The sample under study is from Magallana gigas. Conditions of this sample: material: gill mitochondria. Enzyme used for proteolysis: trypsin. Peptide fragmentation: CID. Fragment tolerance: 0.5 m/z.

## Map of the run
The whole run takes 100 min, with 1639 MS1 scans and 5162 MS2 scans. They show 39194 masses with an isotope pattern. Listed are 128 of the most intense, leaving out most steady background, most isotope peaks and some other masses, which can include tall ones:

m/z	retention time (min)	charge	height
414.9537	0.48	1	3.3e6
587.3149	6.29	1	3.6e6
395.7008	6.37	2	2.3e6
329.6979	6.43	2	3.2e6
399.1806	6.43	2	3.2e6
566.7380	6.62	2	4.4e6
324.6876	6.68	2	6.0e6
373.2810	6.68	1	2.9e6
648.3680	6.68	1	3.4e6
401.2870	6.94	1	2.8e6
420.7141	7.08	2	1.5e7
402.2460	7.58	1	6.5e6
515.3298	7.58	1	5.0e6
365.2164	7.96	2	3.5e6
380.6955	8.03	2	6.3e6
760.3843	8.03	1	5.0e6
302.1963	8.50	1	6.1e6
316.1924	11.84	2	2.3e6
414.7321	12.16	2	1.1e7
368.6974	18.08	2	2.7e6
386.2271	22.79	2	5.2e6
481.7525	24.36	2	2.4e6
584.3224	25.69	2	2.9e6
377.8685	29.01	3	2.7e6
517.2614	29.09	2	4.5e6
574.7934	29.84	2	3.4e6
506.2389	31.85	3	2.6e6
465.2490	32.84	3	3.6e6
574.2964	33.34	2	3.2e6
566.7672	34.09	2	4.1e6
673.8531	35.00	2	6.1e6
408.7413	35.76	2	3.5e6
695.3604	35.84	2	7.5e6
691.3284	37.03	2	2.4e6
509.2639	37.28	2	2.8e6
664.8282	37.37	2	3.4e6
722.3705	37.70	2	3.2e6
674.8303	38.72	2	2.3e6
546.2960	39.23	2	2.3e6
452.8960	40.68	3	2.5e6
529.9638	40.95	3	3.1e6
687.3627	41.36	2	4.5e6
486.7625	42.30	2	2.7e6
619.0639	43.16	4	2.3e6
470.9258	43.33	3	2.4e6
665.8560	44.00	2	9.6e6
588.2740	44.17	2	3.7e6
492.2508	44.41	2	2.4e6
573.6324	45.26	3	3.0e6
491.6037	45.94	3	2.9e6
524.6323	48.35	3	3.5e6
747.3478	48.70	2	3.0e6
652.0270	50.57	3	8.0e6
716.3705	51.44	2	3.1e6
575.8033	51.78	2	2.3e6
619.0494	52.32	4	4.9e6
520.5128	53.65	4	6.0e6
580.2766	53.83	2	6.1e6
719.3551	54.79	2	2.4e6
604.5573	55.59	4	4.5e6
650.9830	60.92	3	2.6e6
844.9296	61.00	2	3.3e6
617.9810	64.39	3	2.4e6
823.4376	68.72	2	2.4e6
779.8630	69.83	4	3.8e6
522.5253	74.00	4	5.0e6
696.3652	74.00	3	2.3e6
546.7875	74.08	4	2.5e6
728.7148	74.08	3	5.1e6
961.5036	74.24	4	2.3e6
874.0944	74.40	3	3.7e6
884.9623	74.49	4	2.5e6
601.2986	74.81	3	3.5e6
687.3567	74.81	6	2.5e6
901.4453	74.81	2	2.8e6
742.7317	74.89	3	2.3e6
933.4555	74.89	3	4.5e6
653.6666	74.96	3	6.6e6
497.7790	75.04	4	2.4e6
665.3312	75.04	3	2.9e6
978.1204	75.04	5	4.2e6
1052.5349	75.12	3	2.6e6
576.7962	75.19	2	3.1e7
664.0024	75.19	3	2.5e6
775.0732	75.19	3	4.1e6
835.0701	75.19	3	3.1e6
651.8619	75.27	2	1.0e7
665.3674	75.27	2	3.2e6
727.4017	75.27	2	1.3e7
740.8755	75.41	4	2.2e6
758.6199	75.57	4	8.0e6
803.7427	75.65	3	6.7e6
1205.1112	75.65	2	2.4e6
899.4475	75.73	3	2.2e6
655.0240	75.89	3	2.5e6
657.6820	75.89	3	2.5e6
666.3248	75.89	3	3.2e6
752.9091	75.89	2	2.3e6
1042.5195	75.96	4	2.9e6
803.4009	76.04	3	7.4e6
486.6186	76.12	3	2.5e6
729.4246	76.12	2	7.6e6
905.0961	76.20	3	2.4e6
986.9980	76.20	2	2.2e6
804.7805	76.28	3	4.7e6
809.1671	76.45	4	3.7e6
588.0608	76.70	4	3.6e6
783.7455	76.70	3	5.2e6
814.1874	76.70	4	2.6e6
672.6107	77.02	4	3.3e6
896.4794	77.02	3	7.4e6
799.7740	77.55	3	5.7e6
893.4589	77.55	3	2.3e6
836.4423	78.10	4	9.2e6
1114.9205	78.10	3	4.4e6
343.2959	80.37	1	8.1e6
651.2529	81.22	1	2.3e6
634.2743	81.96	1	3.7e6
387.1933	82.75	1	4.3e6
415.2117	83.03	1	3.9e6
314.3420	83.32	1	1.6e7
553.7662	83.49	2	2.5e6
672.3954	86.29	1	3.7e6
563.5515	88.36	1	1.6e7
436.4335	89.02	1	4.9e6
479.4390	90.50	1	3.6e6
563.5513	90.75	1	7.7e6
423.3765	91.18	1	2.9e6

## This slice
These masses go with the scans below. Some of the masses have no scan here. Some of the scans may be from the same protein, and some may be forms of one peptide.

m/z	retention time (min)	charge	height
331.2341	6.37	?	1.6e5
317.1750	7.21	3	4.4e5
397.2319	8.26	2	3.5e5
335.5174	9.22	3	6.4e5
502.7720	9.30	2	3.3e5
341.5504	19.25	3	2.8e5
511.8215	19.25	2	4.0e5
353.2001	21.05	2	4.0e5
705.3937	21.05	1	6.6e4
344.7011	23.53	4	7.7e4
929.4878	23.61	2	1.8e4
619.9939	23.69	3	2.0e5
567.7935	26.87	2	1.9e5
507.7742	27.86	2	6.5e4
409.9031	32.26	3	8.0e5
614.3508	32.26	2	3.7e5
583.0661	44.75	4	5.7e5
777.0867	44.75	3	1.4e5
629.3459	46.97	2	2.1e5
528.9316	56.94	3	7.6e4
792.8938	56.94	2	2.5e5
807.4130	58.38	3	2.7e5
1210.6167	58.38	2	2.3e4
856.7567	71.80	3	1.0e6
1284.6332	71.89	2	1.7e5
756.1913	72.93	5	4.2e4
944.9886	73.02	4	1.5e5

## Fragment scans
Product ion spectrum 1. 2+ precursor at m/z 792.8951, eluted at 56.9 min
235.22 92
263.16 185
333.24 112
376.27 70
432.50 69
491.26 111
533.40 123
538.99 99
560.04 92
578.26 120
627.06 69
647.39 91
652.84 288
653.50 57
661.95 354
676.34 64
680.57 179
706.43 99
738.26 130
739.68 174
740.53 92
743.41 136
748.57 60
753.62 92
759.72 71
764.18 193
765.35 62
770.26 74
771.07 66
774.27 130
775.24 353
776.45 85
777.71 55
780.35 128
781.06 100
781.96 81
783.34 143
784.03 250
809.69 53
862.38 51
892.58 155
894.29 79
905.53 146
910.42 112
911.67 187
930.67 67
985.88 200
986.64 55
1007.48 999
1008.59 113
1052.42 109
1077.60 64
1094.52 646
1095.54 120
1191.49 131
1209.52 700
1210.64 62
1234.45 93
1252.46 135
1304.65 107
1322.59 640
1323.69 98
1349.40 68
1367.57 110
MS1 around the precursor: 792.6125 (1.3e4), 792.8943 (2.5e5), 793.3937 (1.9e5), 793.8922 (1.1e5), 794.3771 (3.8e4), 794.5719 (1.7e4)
Likeliest peptide: VYLDSPTEFTVDAK (firm, 99%)
Marked peaks: 333.24 is y3; 533.40 is y5; 910.42 is y8; 1007.48 is y9; 1094.52 is y10; 1209.52 is y11; 1322.59 is y12; 661.95 is y12^2; 743.41 is y13^2; 263.16 is b2; 376.27 is b3; 491.26 is b4; 578.26 is b5; 905.53 is b8; 1052.42 is b9; 1252.46 is b11; 1367.57 is b12; 1077.60 is y10-NH3; 1191.49 is y11-H2O; 1304.65 is y12-H2O; 652.84 is y12-H2O^2; 235.22 is a2; 647.39 is a6; 784.03 is parent-H2O^2; 1008.59 is y9 M+1; 1095.54 is y10 M+1; 1210.64 is y11 M+1; 1323.69 is y12 M+1

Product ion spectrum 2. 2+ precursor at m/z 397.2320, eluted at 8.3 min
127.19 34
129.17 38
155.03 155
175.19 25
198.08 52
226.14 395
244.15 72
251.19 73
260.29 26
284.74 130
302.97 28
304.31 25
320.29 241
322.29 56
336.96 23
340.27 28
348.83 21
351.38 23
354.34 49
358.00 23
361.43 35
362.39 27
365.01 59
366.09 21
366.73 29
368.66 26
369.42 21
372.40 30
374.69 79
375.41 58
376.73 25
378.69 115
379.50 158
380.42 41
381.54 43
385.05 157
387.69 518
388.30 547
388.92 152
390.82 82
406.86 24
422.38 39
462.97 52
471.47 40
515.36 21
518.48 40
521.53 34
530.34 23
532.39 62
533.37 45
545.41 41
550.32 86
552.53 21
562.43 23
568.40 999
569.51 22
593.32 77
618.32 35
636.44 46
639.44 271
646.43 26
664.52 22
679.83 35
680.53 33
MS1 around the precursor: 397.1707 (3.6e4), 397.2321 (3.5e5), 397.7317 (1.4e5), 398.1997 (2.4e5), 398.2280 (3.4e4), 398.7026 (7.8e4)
Likeliest peptide: GPAPVQPK (firm, 99%)
Marked peaks: 244.15 is y2; 568.40 is y5; 284.74 is y5^2; 639.44 is y6; 320.29 is y6^2; 155.03 is b2; 226.14 is b3; 550.32 is b6; 532.39 is b6-H2O; 127.19 is a2; 198.08 is a3; 388.30 is parent-H2O^2; 569.51 is y5 M+1

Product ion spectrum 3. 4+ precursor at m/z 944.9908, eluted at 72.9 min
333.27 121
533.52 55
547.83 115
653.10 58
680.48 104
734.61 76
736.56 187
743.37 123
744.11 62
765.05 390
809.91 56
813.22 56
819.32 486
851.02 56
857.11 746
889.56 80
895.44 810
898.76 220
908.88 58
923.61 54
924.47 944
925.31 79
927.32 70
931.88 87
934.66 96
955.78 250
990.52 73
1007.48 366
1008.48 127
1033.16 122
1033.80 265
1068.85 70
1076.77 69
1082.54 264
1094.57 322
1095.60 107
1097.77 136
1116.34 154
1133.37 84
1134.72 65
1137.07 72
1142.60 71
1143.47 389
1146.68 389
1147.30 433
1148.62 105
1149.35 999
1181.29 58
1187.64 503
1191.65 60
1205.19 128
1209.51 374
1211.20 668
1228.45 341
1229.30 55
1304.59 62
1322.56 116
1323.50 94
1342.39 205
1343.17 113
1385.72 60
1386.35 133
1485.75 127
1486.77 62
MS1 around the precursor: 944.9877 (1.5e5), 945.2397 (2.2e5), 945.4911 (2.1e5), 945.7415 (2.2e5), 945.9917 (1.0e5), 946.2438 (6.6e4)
Against scan 1, this peptide measures about 2192.16 Da heavier. The peaks in common include that scan's y3, y9, y10, y11, y12 and y13^2.
Likeliest peptide: KPLAEADLSGVKVYGPGLNPEGVYLDSPTEFTVDAK (firm, 99%)
Marked peaks: 333.27 is y3; 680.48 is y6; 1007.48 is y9; 1094.57 is y10; 547.83 is y10^2; 1209.51 is y11; 1322.56 is y12; 1485.75 is y13; 743.37 is y13^2; 934.66 is y17^2; 736.56 is b14^2; 898.76 is b18^2; 955.78 is b19^2; 1068.85 is b21^2; 1146.68 is b23^2; 1228.45 is b24^2; 819.32 is b24^3; 857.11 is b25^3; 1342.39 is b26^2; 895.44 is b26^3; 1385.72 is b27^2; 924.47 is b27^3; 1082.54 is b31^3; 1149.35 is b33^3; 1187.64 is b34^3; 1211.20 is b35^3; 1304.59 is y12-H2O; 765.05 is b15^2 or b23^3; 1008.48 is y9 M+1; 1095.60 is y10 M+1; 1323.50 is y12 M+1; 1486.77 is y13 M+1

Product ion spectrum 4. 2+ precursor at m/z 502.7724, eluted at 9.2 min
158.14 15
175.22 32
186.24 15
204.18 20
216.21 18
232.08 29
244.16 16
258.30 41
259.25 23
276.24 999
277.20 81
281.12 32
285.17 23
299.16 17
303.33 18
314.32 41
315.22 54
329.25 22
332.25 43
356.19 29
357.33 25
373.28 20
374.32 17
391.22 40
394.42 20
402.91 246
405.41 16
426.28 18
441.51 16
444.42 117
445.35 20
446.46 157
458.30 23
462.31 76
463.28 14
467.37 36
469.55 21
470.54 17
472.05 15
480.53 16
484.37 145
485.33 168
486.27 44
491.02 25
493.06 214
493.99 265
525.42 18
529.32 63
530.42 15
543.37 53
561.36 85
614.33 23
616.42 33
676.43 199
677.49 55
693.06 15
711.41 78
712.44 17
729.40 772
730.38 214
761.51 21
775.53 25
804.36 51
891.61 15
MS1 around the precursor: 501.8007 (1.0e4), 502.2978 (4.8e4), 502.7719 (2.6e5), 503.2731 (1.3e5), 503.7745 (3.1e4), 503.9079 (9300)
Likeliest peptide: ISKDVADTR (firm, 99%)
Marked peaks: 175.22 is y1; 276.24 is y2; 391.22 is y3; 462.31 is y4; 561.36 is y5; 676.43 is y6; 402.91 is y7^2; 446.46 is y8^2; 329.25 is b3; 444.42 is b4; 614.33 is b6; 729.40 is b7; 258.30 is y2-H2O; 373.28 is y3-H2O; 711.41 is b7-H2O; 493.99 is parent-H2O^2; 463.28 is y4 M+1; 677.49 is y6 M+1; 730.38 is b7 M+1

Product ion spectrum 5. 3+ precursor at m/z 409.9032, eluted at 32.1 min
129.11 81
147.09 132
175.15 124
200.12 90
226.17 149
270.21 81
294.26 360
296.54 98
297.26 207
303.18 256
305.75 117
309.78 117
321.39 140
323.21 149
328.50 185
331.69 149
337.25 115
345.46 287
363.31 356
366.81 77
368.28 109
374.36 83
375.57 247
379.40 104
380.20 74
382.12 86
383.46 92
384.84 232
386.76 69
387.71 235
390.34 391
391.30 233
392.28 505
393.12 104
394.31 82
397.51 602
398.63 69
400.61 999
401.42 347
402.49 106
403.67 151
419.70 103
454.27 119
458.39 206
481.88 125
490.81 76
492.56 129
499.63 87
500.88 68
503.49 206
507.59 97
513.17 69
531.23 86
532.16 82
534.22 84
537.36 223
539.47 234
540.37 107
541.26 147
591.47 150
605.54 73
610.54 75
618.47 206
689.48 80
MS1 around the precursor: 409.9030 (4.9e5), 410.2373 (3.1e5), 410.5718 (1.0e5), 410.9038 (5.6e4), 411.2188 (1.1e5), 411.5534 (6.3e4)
Likeliest peptide: KPLAEADLSGVK (firm, 99%)
Marked peaks: 147.09 is y1; 303.18 is y3; 390.34 is y4; 503.49 is y5; 618.47 is y6; 309.78 is y6^2; 689.48 is y7; 345.46 is y7^2; 226.17 is b2; 539.47 is b5; 610.54 is b6; 305.75 is b6^2; 363.31 is b7^2; 392.28 is b4-H2O; 393.12 is b4-H2O M+1; 540.37 is b5 M+1

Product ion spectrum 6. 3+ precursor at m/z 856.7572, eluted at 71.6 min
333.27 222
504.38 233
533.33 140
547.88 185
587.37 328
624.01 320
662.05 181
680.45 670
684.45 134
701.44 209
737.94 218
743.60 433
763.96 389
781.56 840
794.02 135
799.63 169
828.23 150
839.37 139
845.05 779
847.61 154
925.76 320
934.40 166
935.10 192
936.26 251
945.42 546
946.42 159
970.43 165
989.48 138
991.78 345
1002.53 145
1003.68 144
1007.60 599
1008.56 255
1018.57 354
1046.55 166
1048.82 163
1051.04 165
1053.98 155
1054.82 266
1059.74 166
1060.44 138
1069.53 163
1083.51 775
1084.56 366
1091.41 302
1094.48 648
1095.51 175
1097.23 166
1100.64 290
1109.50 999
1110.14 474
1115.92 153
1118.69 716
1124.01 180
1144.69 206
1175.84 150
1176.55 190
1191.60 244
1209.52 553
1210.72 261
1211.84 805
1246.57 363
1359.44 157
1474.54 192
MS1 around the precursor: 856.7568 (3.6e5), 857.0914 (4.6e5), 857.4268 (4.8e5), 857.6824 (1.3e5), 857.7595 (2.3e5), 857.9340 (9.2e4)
Relative to scan 1, the neutral mass is about 983.47 Da heavier. Shared peaks include scan 1's y3, y5, y9, y10, y11, y12^2 and y13^2. Shifted by that mass: scan 1's b2 to 1246.57 (b12 here).
Likeliest peptide: VYGPGLNPEGVYLDSPTEFTVDAK (good, 90%)
Marked peaks: 333.27 is y3; 533.33 is y5; 1007.60 is y9; 504.38 is y9^2; 1094.48 is y10; 547.88 is y10^2; 1209.52 is y11; 662.05 is y12^2; 743.60 is y13^2; 934.40 is y17^2; 991.78 is y18^2; 587.37 is b6; 701.44 is b7; 1083.51 is b11; 1246.57 is b12; 624.01 is b12^2; 737.94 is b14^2; 781.56 is b15^2; 945.42 is b18^2; 1018.57 is b19^2; 1118.69 is b21^2; 1176.55 is b22^2; 1211.84 is b23^2; 989.48 is y9-H2O; 1191.60 is y11-H2O; 1144.69 is y22-H2O^2; 1109.50 is b21-H2O^2; 680.45 is b13^2 or y6; 1008.56 is y9 M+1; 1084.56 is b11 M+1; 1095.51 is y10 M+1; 1210.72 is y11 M+1

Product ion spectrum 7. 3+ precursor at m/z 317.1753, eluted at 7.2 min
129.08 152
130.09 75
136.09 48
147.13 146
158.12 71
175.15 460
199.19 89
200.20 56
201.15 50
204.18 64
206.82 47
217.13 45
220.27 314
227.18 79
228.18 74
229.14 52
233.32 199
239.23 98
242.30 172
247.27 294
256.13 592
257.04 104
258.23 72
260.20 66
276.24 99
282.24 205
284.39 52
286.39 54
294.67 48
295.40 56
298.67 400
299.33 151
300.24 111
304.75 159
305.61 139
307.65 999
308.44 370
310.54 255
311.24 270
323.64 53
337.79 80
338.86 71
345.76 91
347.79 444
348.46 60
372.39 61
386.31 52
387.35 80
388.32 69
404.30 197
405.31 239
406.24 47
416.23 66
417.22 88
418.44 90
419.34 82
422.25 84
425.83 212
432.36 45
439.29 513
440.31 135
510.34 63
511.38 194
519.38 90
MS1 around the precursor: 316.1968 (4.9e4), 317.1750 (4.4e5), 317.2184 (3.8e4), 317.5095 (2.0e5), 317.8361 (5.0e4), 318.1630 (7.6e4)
Likeliest peptide: VRPSAYEK (firm, 99%)
Marked peaks: 147.13 is y1; 276.24 is y2; 439.29 is y3; 220.27 is y3^2; 510.34 is y4; 299.33 is y5^2; 347.79 is y6^2; 425.83 is y7^2; 511.38 is b5; 337.79 is b6^2; 239.23 is b2-NH3; 422.25 is y3-NH3 or b4-H2O; 311.24 is parent-H2O^3; 136.09 is imm. Y

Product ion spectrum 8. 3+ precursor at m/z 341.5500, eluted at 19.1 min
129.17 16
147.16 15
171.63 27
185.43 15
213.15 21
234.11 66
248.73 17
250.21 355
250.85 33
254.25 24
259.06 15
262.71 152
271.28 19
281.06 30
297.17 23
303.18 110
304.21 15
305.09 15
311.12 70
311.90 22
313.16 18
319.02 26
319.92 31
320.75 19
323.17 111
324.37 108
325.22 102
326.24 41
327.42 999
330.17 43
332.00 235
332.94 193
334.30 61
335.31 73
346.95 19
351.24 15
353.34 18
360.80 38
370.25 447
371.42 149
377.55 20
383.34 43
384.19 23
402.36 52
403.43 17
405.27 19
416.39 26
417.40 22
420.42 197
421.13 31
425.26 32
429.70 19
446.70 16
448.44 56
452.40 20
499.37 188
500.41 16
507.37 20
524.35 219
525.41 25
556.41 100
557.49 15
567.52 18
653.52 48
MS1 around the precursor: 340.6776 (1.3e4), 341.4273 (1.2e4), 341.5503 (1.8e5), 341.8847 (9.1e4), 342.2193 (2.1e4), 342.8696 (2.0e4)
Likeliest peptide: KAAVPGPVGVK (firm, 99%)
Marked peaks: 303.18 is y3; 402.36 is y4; 499.37 is y5; 250.21 is y5^2; 556.41 is y6; 653.52 is y7; 327.42 is y7^2; 370.25 is b4; 524.35 is b6; 262.71 is b6^2; 360.80 is b8^2; 371.42 is b4 M+1; 403.43 is y4 M+1; 500.41 is y5 M+1; 525.41 is b6 M+1; 557.49 is y6 M+1

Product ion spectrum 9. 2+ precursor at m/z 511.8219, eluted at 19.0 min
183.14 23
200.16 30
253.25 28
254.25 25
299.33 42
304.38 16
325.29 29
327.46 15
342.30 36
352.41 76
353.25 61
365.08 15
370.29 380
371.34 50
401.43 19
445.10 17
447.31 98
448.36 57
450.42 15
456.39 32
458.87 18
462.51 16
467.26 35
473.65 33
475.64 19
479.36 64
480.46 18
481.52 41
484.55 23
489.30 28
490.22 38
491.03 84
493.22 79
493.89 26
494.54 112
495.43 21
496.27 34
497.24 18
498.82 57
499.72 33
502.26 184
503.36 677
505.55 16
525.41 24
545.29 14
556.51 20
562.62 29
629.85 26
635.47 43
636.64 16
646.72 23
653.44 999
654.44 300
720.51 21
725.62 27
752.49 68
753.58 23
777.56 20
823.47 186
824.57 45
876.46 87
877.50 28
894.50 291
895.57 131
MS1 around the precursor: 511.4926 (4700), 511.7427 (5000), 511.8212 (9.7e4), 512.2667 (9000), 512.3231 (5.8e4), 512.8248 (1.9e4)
Likeliest peptide: KAAVPGPVGVK (firm, 99%)
Marked peaks: 653.44 is y7; 752.49 is y8; 823.47 is y9; 894.50 is y10; 200.16 is b2; 370.29 is b4; 467.26 is b5; 720.51 is b8; 777.56 is b9; 876.46 is b10; 183.14 is b2-NH3; 253.25 is b3-H2O; 342.30 is a4; 371.34 is b4 M+1; 654.44 is y7 M+1; 753.58 is y8 M+1; 824.57 is y9 M+1; 895.57 is y10 M+1

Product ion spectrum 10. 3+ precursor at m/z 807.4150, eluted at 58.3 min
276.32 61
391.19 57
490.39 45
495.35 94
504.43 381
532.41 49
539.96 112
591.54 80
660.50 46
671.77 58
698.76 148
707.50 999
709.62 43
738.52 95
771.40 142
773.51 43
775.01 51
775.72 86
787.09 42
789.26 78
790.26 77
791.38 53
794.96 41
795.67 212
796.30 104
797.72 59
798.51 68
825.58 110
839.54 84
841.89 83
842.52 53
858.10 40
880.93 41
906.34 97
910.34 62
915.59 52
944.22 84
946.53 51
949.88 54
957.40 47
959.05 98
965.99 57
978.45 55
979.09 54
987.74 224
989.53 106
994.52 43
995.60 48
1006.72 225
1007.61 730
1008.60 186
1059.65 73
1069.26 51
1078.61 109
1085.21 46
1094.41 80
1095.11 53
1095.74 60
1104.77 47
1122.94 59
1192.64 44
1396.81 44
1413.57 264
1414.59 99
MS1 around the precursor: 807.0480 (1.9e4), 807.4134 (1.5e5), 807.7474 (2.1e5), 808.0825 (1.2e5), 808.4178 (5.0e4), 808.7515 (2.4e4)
Likeliest peptide: VIAYGPGLTNGNANAPATFTVDTR (firm, 99%)
Marked peaks: 276.32 is y2; 391.19 is y3; 490.39 is y4; 591.54 is y5; 738.52 is y6; 839.54 is y7; 1007.61 is y9; 1078.61 is y10; 539.96 is y10^2; 1192.64 is y11; 775.01 is y15^2; 825.58 is y16^2; 959.05 is y19^2; 987.74 is y20^2; 1069.26 is y21^2; 1104.77 is y22^2; 504.43 is b5; 771.40 is b8; 1413.57 is b15; 707.50 is b15^2; 841.89 is b18^2; 915.59 is b19^2; 965.99 is b20^2; 989.53 is y9-H2O; 1396.81 is b15-NH3; 698.76 is b15-H2O^2; 1006.72 is b21-H2O^2; 1008.60 is y9 M+1; 1414.59 is b15 M+1

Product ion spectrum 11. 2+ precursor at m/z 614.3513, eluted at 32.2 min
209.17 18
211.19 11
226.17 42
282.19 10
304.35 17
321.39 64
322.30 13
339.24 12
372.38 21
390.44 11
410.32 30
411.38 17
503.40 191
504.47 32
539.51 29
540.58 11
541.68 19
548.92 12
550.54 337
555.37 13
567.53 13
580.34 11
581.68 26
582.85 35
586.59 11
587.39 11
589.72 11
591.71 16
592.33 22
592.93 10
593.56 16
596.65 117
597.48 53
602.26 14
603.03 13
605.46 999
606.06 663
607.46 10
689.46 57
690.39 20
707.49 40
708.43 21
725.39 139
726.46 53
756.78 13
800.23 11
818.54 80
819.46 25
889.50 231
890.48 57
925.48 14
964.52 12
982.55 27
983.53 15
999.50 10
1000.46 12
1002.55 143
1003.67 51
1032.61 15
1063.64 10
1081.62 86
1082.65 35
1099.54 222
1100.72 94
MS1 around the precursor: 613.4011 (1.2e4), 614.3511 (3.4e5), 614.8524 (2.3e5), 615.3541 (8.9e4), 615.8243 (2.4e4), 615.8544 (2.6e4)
Same neutral mass as scan 5, at another charge and at about the same time. Shared peaks include that scan's b2, b5, y5 and y7.
Likeliest peptide: KPLAEADLSGVK (firm, 99%)
Marked peaks: 503.40 is y5; 689.46 is y7; 818.54 is y8; 889.50 is y9; 1002.55 is y10; 1099.54 is y11; 550.54 is y11^2; 226.17 is b2; 410.32 is b4; 539.51 is b5; 725.39 is b7; 982.55 is b10; 1081.62 is b11; 372.38 is y4-H2O; 321.39 is b3-H2O; 592.33 is b6-H2O; 707.49 is b7-H2O; 605.46 is parent-H2O^2; 504.47 is y5 M+1; 540.58 is b5 M+1; 690.39 is y7 M+1; 726.46 is b7 M+1; 819.46 is y8 M+1; 890.48 is y9 M+1; 983.53 is b10 M+1; 1003.67 is y10 M+1; 1100.72 is y11 M+1

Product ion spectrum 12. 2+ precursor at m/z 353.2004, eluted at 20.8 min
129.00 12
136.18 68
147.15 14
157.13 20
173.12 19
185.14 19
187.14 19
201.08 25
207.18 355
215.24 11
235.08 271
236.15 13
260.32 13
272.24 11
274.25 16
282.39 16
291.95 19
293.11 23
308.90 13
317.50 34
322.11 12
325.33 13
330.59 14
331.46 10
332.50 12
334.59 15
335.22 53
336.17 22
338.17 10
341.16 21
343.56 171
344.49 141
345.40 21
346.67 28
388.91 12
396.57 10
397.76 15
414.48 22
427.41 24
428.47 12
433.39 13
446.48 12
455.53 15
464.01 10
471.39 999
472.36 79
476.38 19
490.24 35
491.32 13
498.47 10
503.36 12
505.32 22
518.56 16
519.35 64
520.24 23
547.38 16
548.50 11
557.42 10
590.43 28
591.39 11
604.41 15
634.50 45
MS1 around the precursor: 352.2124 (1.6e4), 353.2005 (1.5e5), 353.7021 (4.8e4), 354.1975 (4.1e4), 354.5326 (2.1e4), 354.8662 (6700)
Likeliest peptide: AYGPGLK (firm, 99%)
Marked peaks: 317.50 is y3; 414.48 is y4; 471.39 is y5; 634.50 is y6; 235.08 is b2; 207.18 is a2; 136.18 is imm. Y; 472.36 is y5 M+1

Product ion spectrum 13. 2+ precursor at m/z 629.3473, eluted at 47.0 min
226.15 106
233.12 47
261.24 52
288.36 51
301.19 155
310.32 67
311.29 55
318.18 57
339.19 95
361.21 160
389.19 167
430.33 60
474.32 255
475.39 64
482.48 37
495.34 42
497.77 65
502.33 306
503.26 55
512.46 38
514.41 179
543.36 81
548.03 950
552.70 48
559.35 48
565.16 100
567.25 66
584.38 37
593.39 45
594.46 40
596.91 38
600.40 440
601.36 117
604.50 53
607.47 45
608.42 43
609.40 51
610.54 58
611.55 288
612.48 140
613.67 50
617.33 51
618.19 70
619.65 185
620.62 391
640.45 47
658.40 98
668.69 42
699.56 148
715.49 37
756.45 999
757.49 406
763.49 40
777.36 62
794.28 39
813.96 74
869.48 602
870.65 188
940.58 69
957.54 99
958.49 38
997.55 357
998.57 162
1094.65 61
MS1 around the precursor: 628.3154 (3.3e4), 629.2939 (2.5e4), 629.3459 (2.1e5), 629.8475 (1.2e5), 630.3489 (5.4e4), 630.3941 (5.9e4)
Likeliest peptide: YPGAIGVGIEGPK (firm, 99%)
Marked peaks: 301.19 is y3; 430.33 is y4; 543.36 is y5; 600.40 is y6; 699.56 is y7; 756.45 is y8; 869.48 is y9; 940.58 is y10; 997.55 is y11; 1094.65 is y12; 548.03 is y12^2; 261.24 is b2; 318.18 is b3; 389.19 is b4; 502.33 is b5; 559.35 is b6; 658.40 is b7; 715.49 is b8; 957.54 is b10; 226.15 is y2-H2O; 640.45 is b7-H2O; 233.12 is a2; 361.21 is a4; 474.32 is a5; 620.62 is parent-H2O^2; 503.26 is b5 M+1; 601.36 is y6 M+1; 757.49 is y8 M+1; 870.65 is y9 M+1; 958.49 is b10 M+1; 998.57 is y11 M+1

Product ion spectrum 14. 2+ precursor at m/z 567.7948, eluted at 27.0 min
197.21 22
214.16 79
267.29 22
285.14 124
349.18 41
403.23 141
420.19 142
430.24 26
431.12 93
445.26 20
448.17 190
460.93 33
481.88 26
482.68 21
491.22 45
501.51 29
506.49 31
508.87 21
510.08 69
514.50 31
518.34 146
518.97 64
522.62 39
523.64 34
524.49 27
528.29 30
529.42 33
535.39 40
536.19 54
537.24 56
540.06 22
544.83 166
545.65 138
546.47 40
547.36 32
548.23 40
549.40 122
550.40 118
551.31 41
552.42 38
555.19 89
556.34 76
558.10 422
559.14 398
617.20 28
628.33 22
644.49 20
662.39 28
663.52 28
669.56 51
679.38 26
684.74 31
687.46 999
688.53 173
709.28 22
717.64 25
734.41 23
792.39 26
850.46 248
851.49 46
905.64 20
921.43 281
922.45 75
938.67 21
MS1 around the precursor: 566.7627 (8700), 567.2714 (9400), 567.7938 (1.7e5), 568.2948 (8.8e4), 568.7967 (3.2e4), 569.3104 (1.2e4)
Likeliest peptide: VNAYPVGDATK (firm, 99%)
Marked peaks: 491.22 is y5; 687.46 is y7; 850.46 is y8; 921.43 is y9; 518.34 is y10^2; 214.16 is b2; 285.14 is b3; 448.17 is b4; 644.49 is b6; 430.24 is b4-H2O; 431.12 is b4-NH3; 528.29 is b5-NH3; 420.19 is a4; 688.53 is y7 M+1; 851.49 is y8 M+1; 922.45 is y9 M+1

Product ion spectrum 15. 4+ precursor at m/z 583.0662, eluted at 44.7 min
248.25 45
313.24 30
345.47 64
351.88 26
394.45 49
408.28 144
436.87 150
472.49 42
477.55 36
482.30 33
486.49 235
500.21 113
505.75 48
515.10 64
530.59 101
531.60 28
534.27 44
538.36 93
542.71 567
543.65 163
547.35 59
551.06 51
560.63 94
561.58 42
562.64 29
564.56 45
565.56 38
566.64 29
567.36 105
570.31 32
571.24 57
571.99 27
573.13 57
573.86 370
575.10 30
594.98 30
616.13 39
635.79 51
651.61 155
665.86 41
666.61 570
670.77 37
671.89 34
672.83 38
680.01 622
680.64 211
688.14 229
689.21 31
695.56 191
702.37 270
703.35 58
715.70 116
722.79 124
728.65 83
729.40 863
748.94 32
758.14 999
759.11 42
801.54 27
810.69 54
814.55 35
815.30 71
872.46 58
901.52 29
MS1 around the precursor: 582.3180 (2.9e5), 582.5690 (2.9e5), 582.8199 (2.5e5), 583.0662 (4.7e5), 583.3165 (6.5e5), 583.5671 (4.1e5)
Likeliest peptide: NAKYPGAIGVGIEGPKEATIDTK (firm, 99%)
Marked peaks: 651.61 is y12^2; 680.01 is y13^2; 729.40 is y14^2; 758.14 is y15^2; 715.70 is y21^3; 702.37 is b7; 815.30 is b8; 408.28 is b8^2; 872.46 is b9; 436.87 is b9^2; 571.24 is b12^2; 635.79 is b13^2; 486.49 is b10^2 or y14^3; 703.35 is b7 M+1

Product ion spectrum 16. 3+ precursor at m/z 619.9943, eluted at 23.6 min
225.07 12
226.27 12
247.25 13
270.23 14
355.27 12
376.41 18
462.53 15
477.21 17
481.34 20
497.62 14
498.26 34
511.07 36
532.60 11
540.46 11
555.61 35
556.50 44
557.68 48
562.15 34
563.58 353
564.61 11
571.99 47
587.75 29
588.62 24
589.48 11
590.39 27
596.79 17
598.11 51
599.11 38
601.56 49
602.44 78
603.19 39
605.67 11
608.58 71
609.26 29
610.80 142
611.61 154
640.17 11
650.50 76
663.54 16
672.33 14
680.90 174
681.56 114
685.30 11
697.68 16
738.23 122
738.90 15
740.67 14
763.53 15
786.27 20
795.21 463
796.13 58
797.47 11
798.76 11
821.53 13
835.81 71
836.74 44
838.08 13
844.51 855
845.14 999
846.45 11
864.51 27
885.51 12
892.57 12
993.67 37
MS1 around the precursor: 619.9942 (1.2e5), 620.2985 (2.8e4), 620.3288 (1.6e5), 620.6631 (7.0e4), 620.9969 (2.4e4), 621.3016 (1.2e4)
Likeliest peptide: AVVNNPSGVKNDTTVTNK (firm, 99%)
Marked peaks: 562.15 is y5; 511.07 is y9^2; 680.90 is y13^2; 738.23 is y14^2; 795.21 is y15^2; 844.51 is y16^2; 563.58 is y16^3; 498.26 is b5

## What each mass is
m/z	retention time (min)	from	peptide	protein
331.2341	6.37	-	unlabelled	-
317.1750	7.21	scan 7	VRPSAYEK	Filamin-C (K1PW06)
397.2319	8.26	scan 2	GPAPVQPK	Filamin-C (K1PW06)
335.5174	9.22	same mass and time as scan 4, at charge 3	ISKDVADTR	Filamin-C (K1PW06)
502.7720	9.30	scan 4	ISKDVADTR	Filamin-C (K1PW06)
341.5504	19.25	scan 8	KAAVPGPVGVK	Filamin-C (K1PW06)
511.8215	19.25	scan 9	KAAVPGPVGVK	Filamin-C (K1PW06)
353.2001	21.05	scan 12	AYGPGLK	Filamin-C (K1PW06)
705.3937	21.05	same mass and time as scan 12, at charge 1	AYGPGLK	Filamin-C (K1PW06)
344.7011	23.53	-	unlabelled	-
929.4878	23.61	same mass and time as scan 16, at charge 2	AVVNNPSGVKNDTTVTNK	Filamin-C (K1PW06)
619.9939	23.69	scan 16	AVVNNPSGVKNDTTVTNK	Filamin-C (K1PW06)
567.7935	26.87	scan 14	VNAYPVGDATK	Filamin-C (K1PW06)
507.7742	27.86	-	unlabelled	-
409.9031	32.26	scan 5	KPLAEADLSGVK	Filamin-C (K1PW06)
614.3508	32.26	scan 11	KPLAEADLSGVK	Filamin-C (K1PW06)
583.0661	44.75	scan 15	NAKYPGAIGVGIEGPKEATIDTK	Filamin-C (K1PW06)
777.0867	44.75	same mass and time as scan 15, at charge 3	NAKYPGAIGVGIEGPKEATIDTK	Filamin-C (K1PW06)
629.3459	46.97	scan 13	YPGAIGVGIEGPK	Filamin-C (K1PW06)
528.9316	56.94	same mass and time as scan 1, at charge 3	VYLDSPTEFTVDAK	Filamin-C (K1PW06)
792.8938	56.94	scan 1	VYLDSPTEFTVDAK	Filamin-C (K1PW06)
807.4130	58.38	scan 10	VIAYGPGLTNGNANAPATFTVDTR	Filamin-C (K1PW06)
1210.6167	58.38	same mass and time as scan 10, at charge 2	VIAYGPGLTNGNANAPATFTVDTR	Filamin-C (K1PW06)
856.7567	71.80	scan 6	VYGPGLNPEGVYLDSPTEFTVDAK	Filamin-C (K1PW06)
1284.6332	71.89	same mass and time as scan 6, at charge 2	VYGPGLNPEGVYLDSPTEFTVDAK	Filamin-C (K1PW06)
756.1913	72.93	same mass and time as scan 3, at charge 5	KPLAEADLSGVKVYGPGLNPEGVYLDSPTEFTVDAK	Filamin-C (K1PW06)
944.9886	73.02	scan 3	KPLAEADLSGVKVYGPGLNPEGVYLDSPTEFTVDAK	Filamin-C (K1PW06)

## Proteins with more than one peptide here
- Scans 1, 2, 3, 4, 5, 6, 7, 8, 9, 10, 11, 12, 13, 14, 15 and 16: 14 peptides of Filamin-C (CGI_10003521, K1PW06, Magallana gigas). These scans cover residues 1039-1045, 1264-1271, 1321-1344, 1407-1415, 1440-1450, 1540-1562, 1601-1644, 1656-1673 and 1994-2004 of its 3016 residues.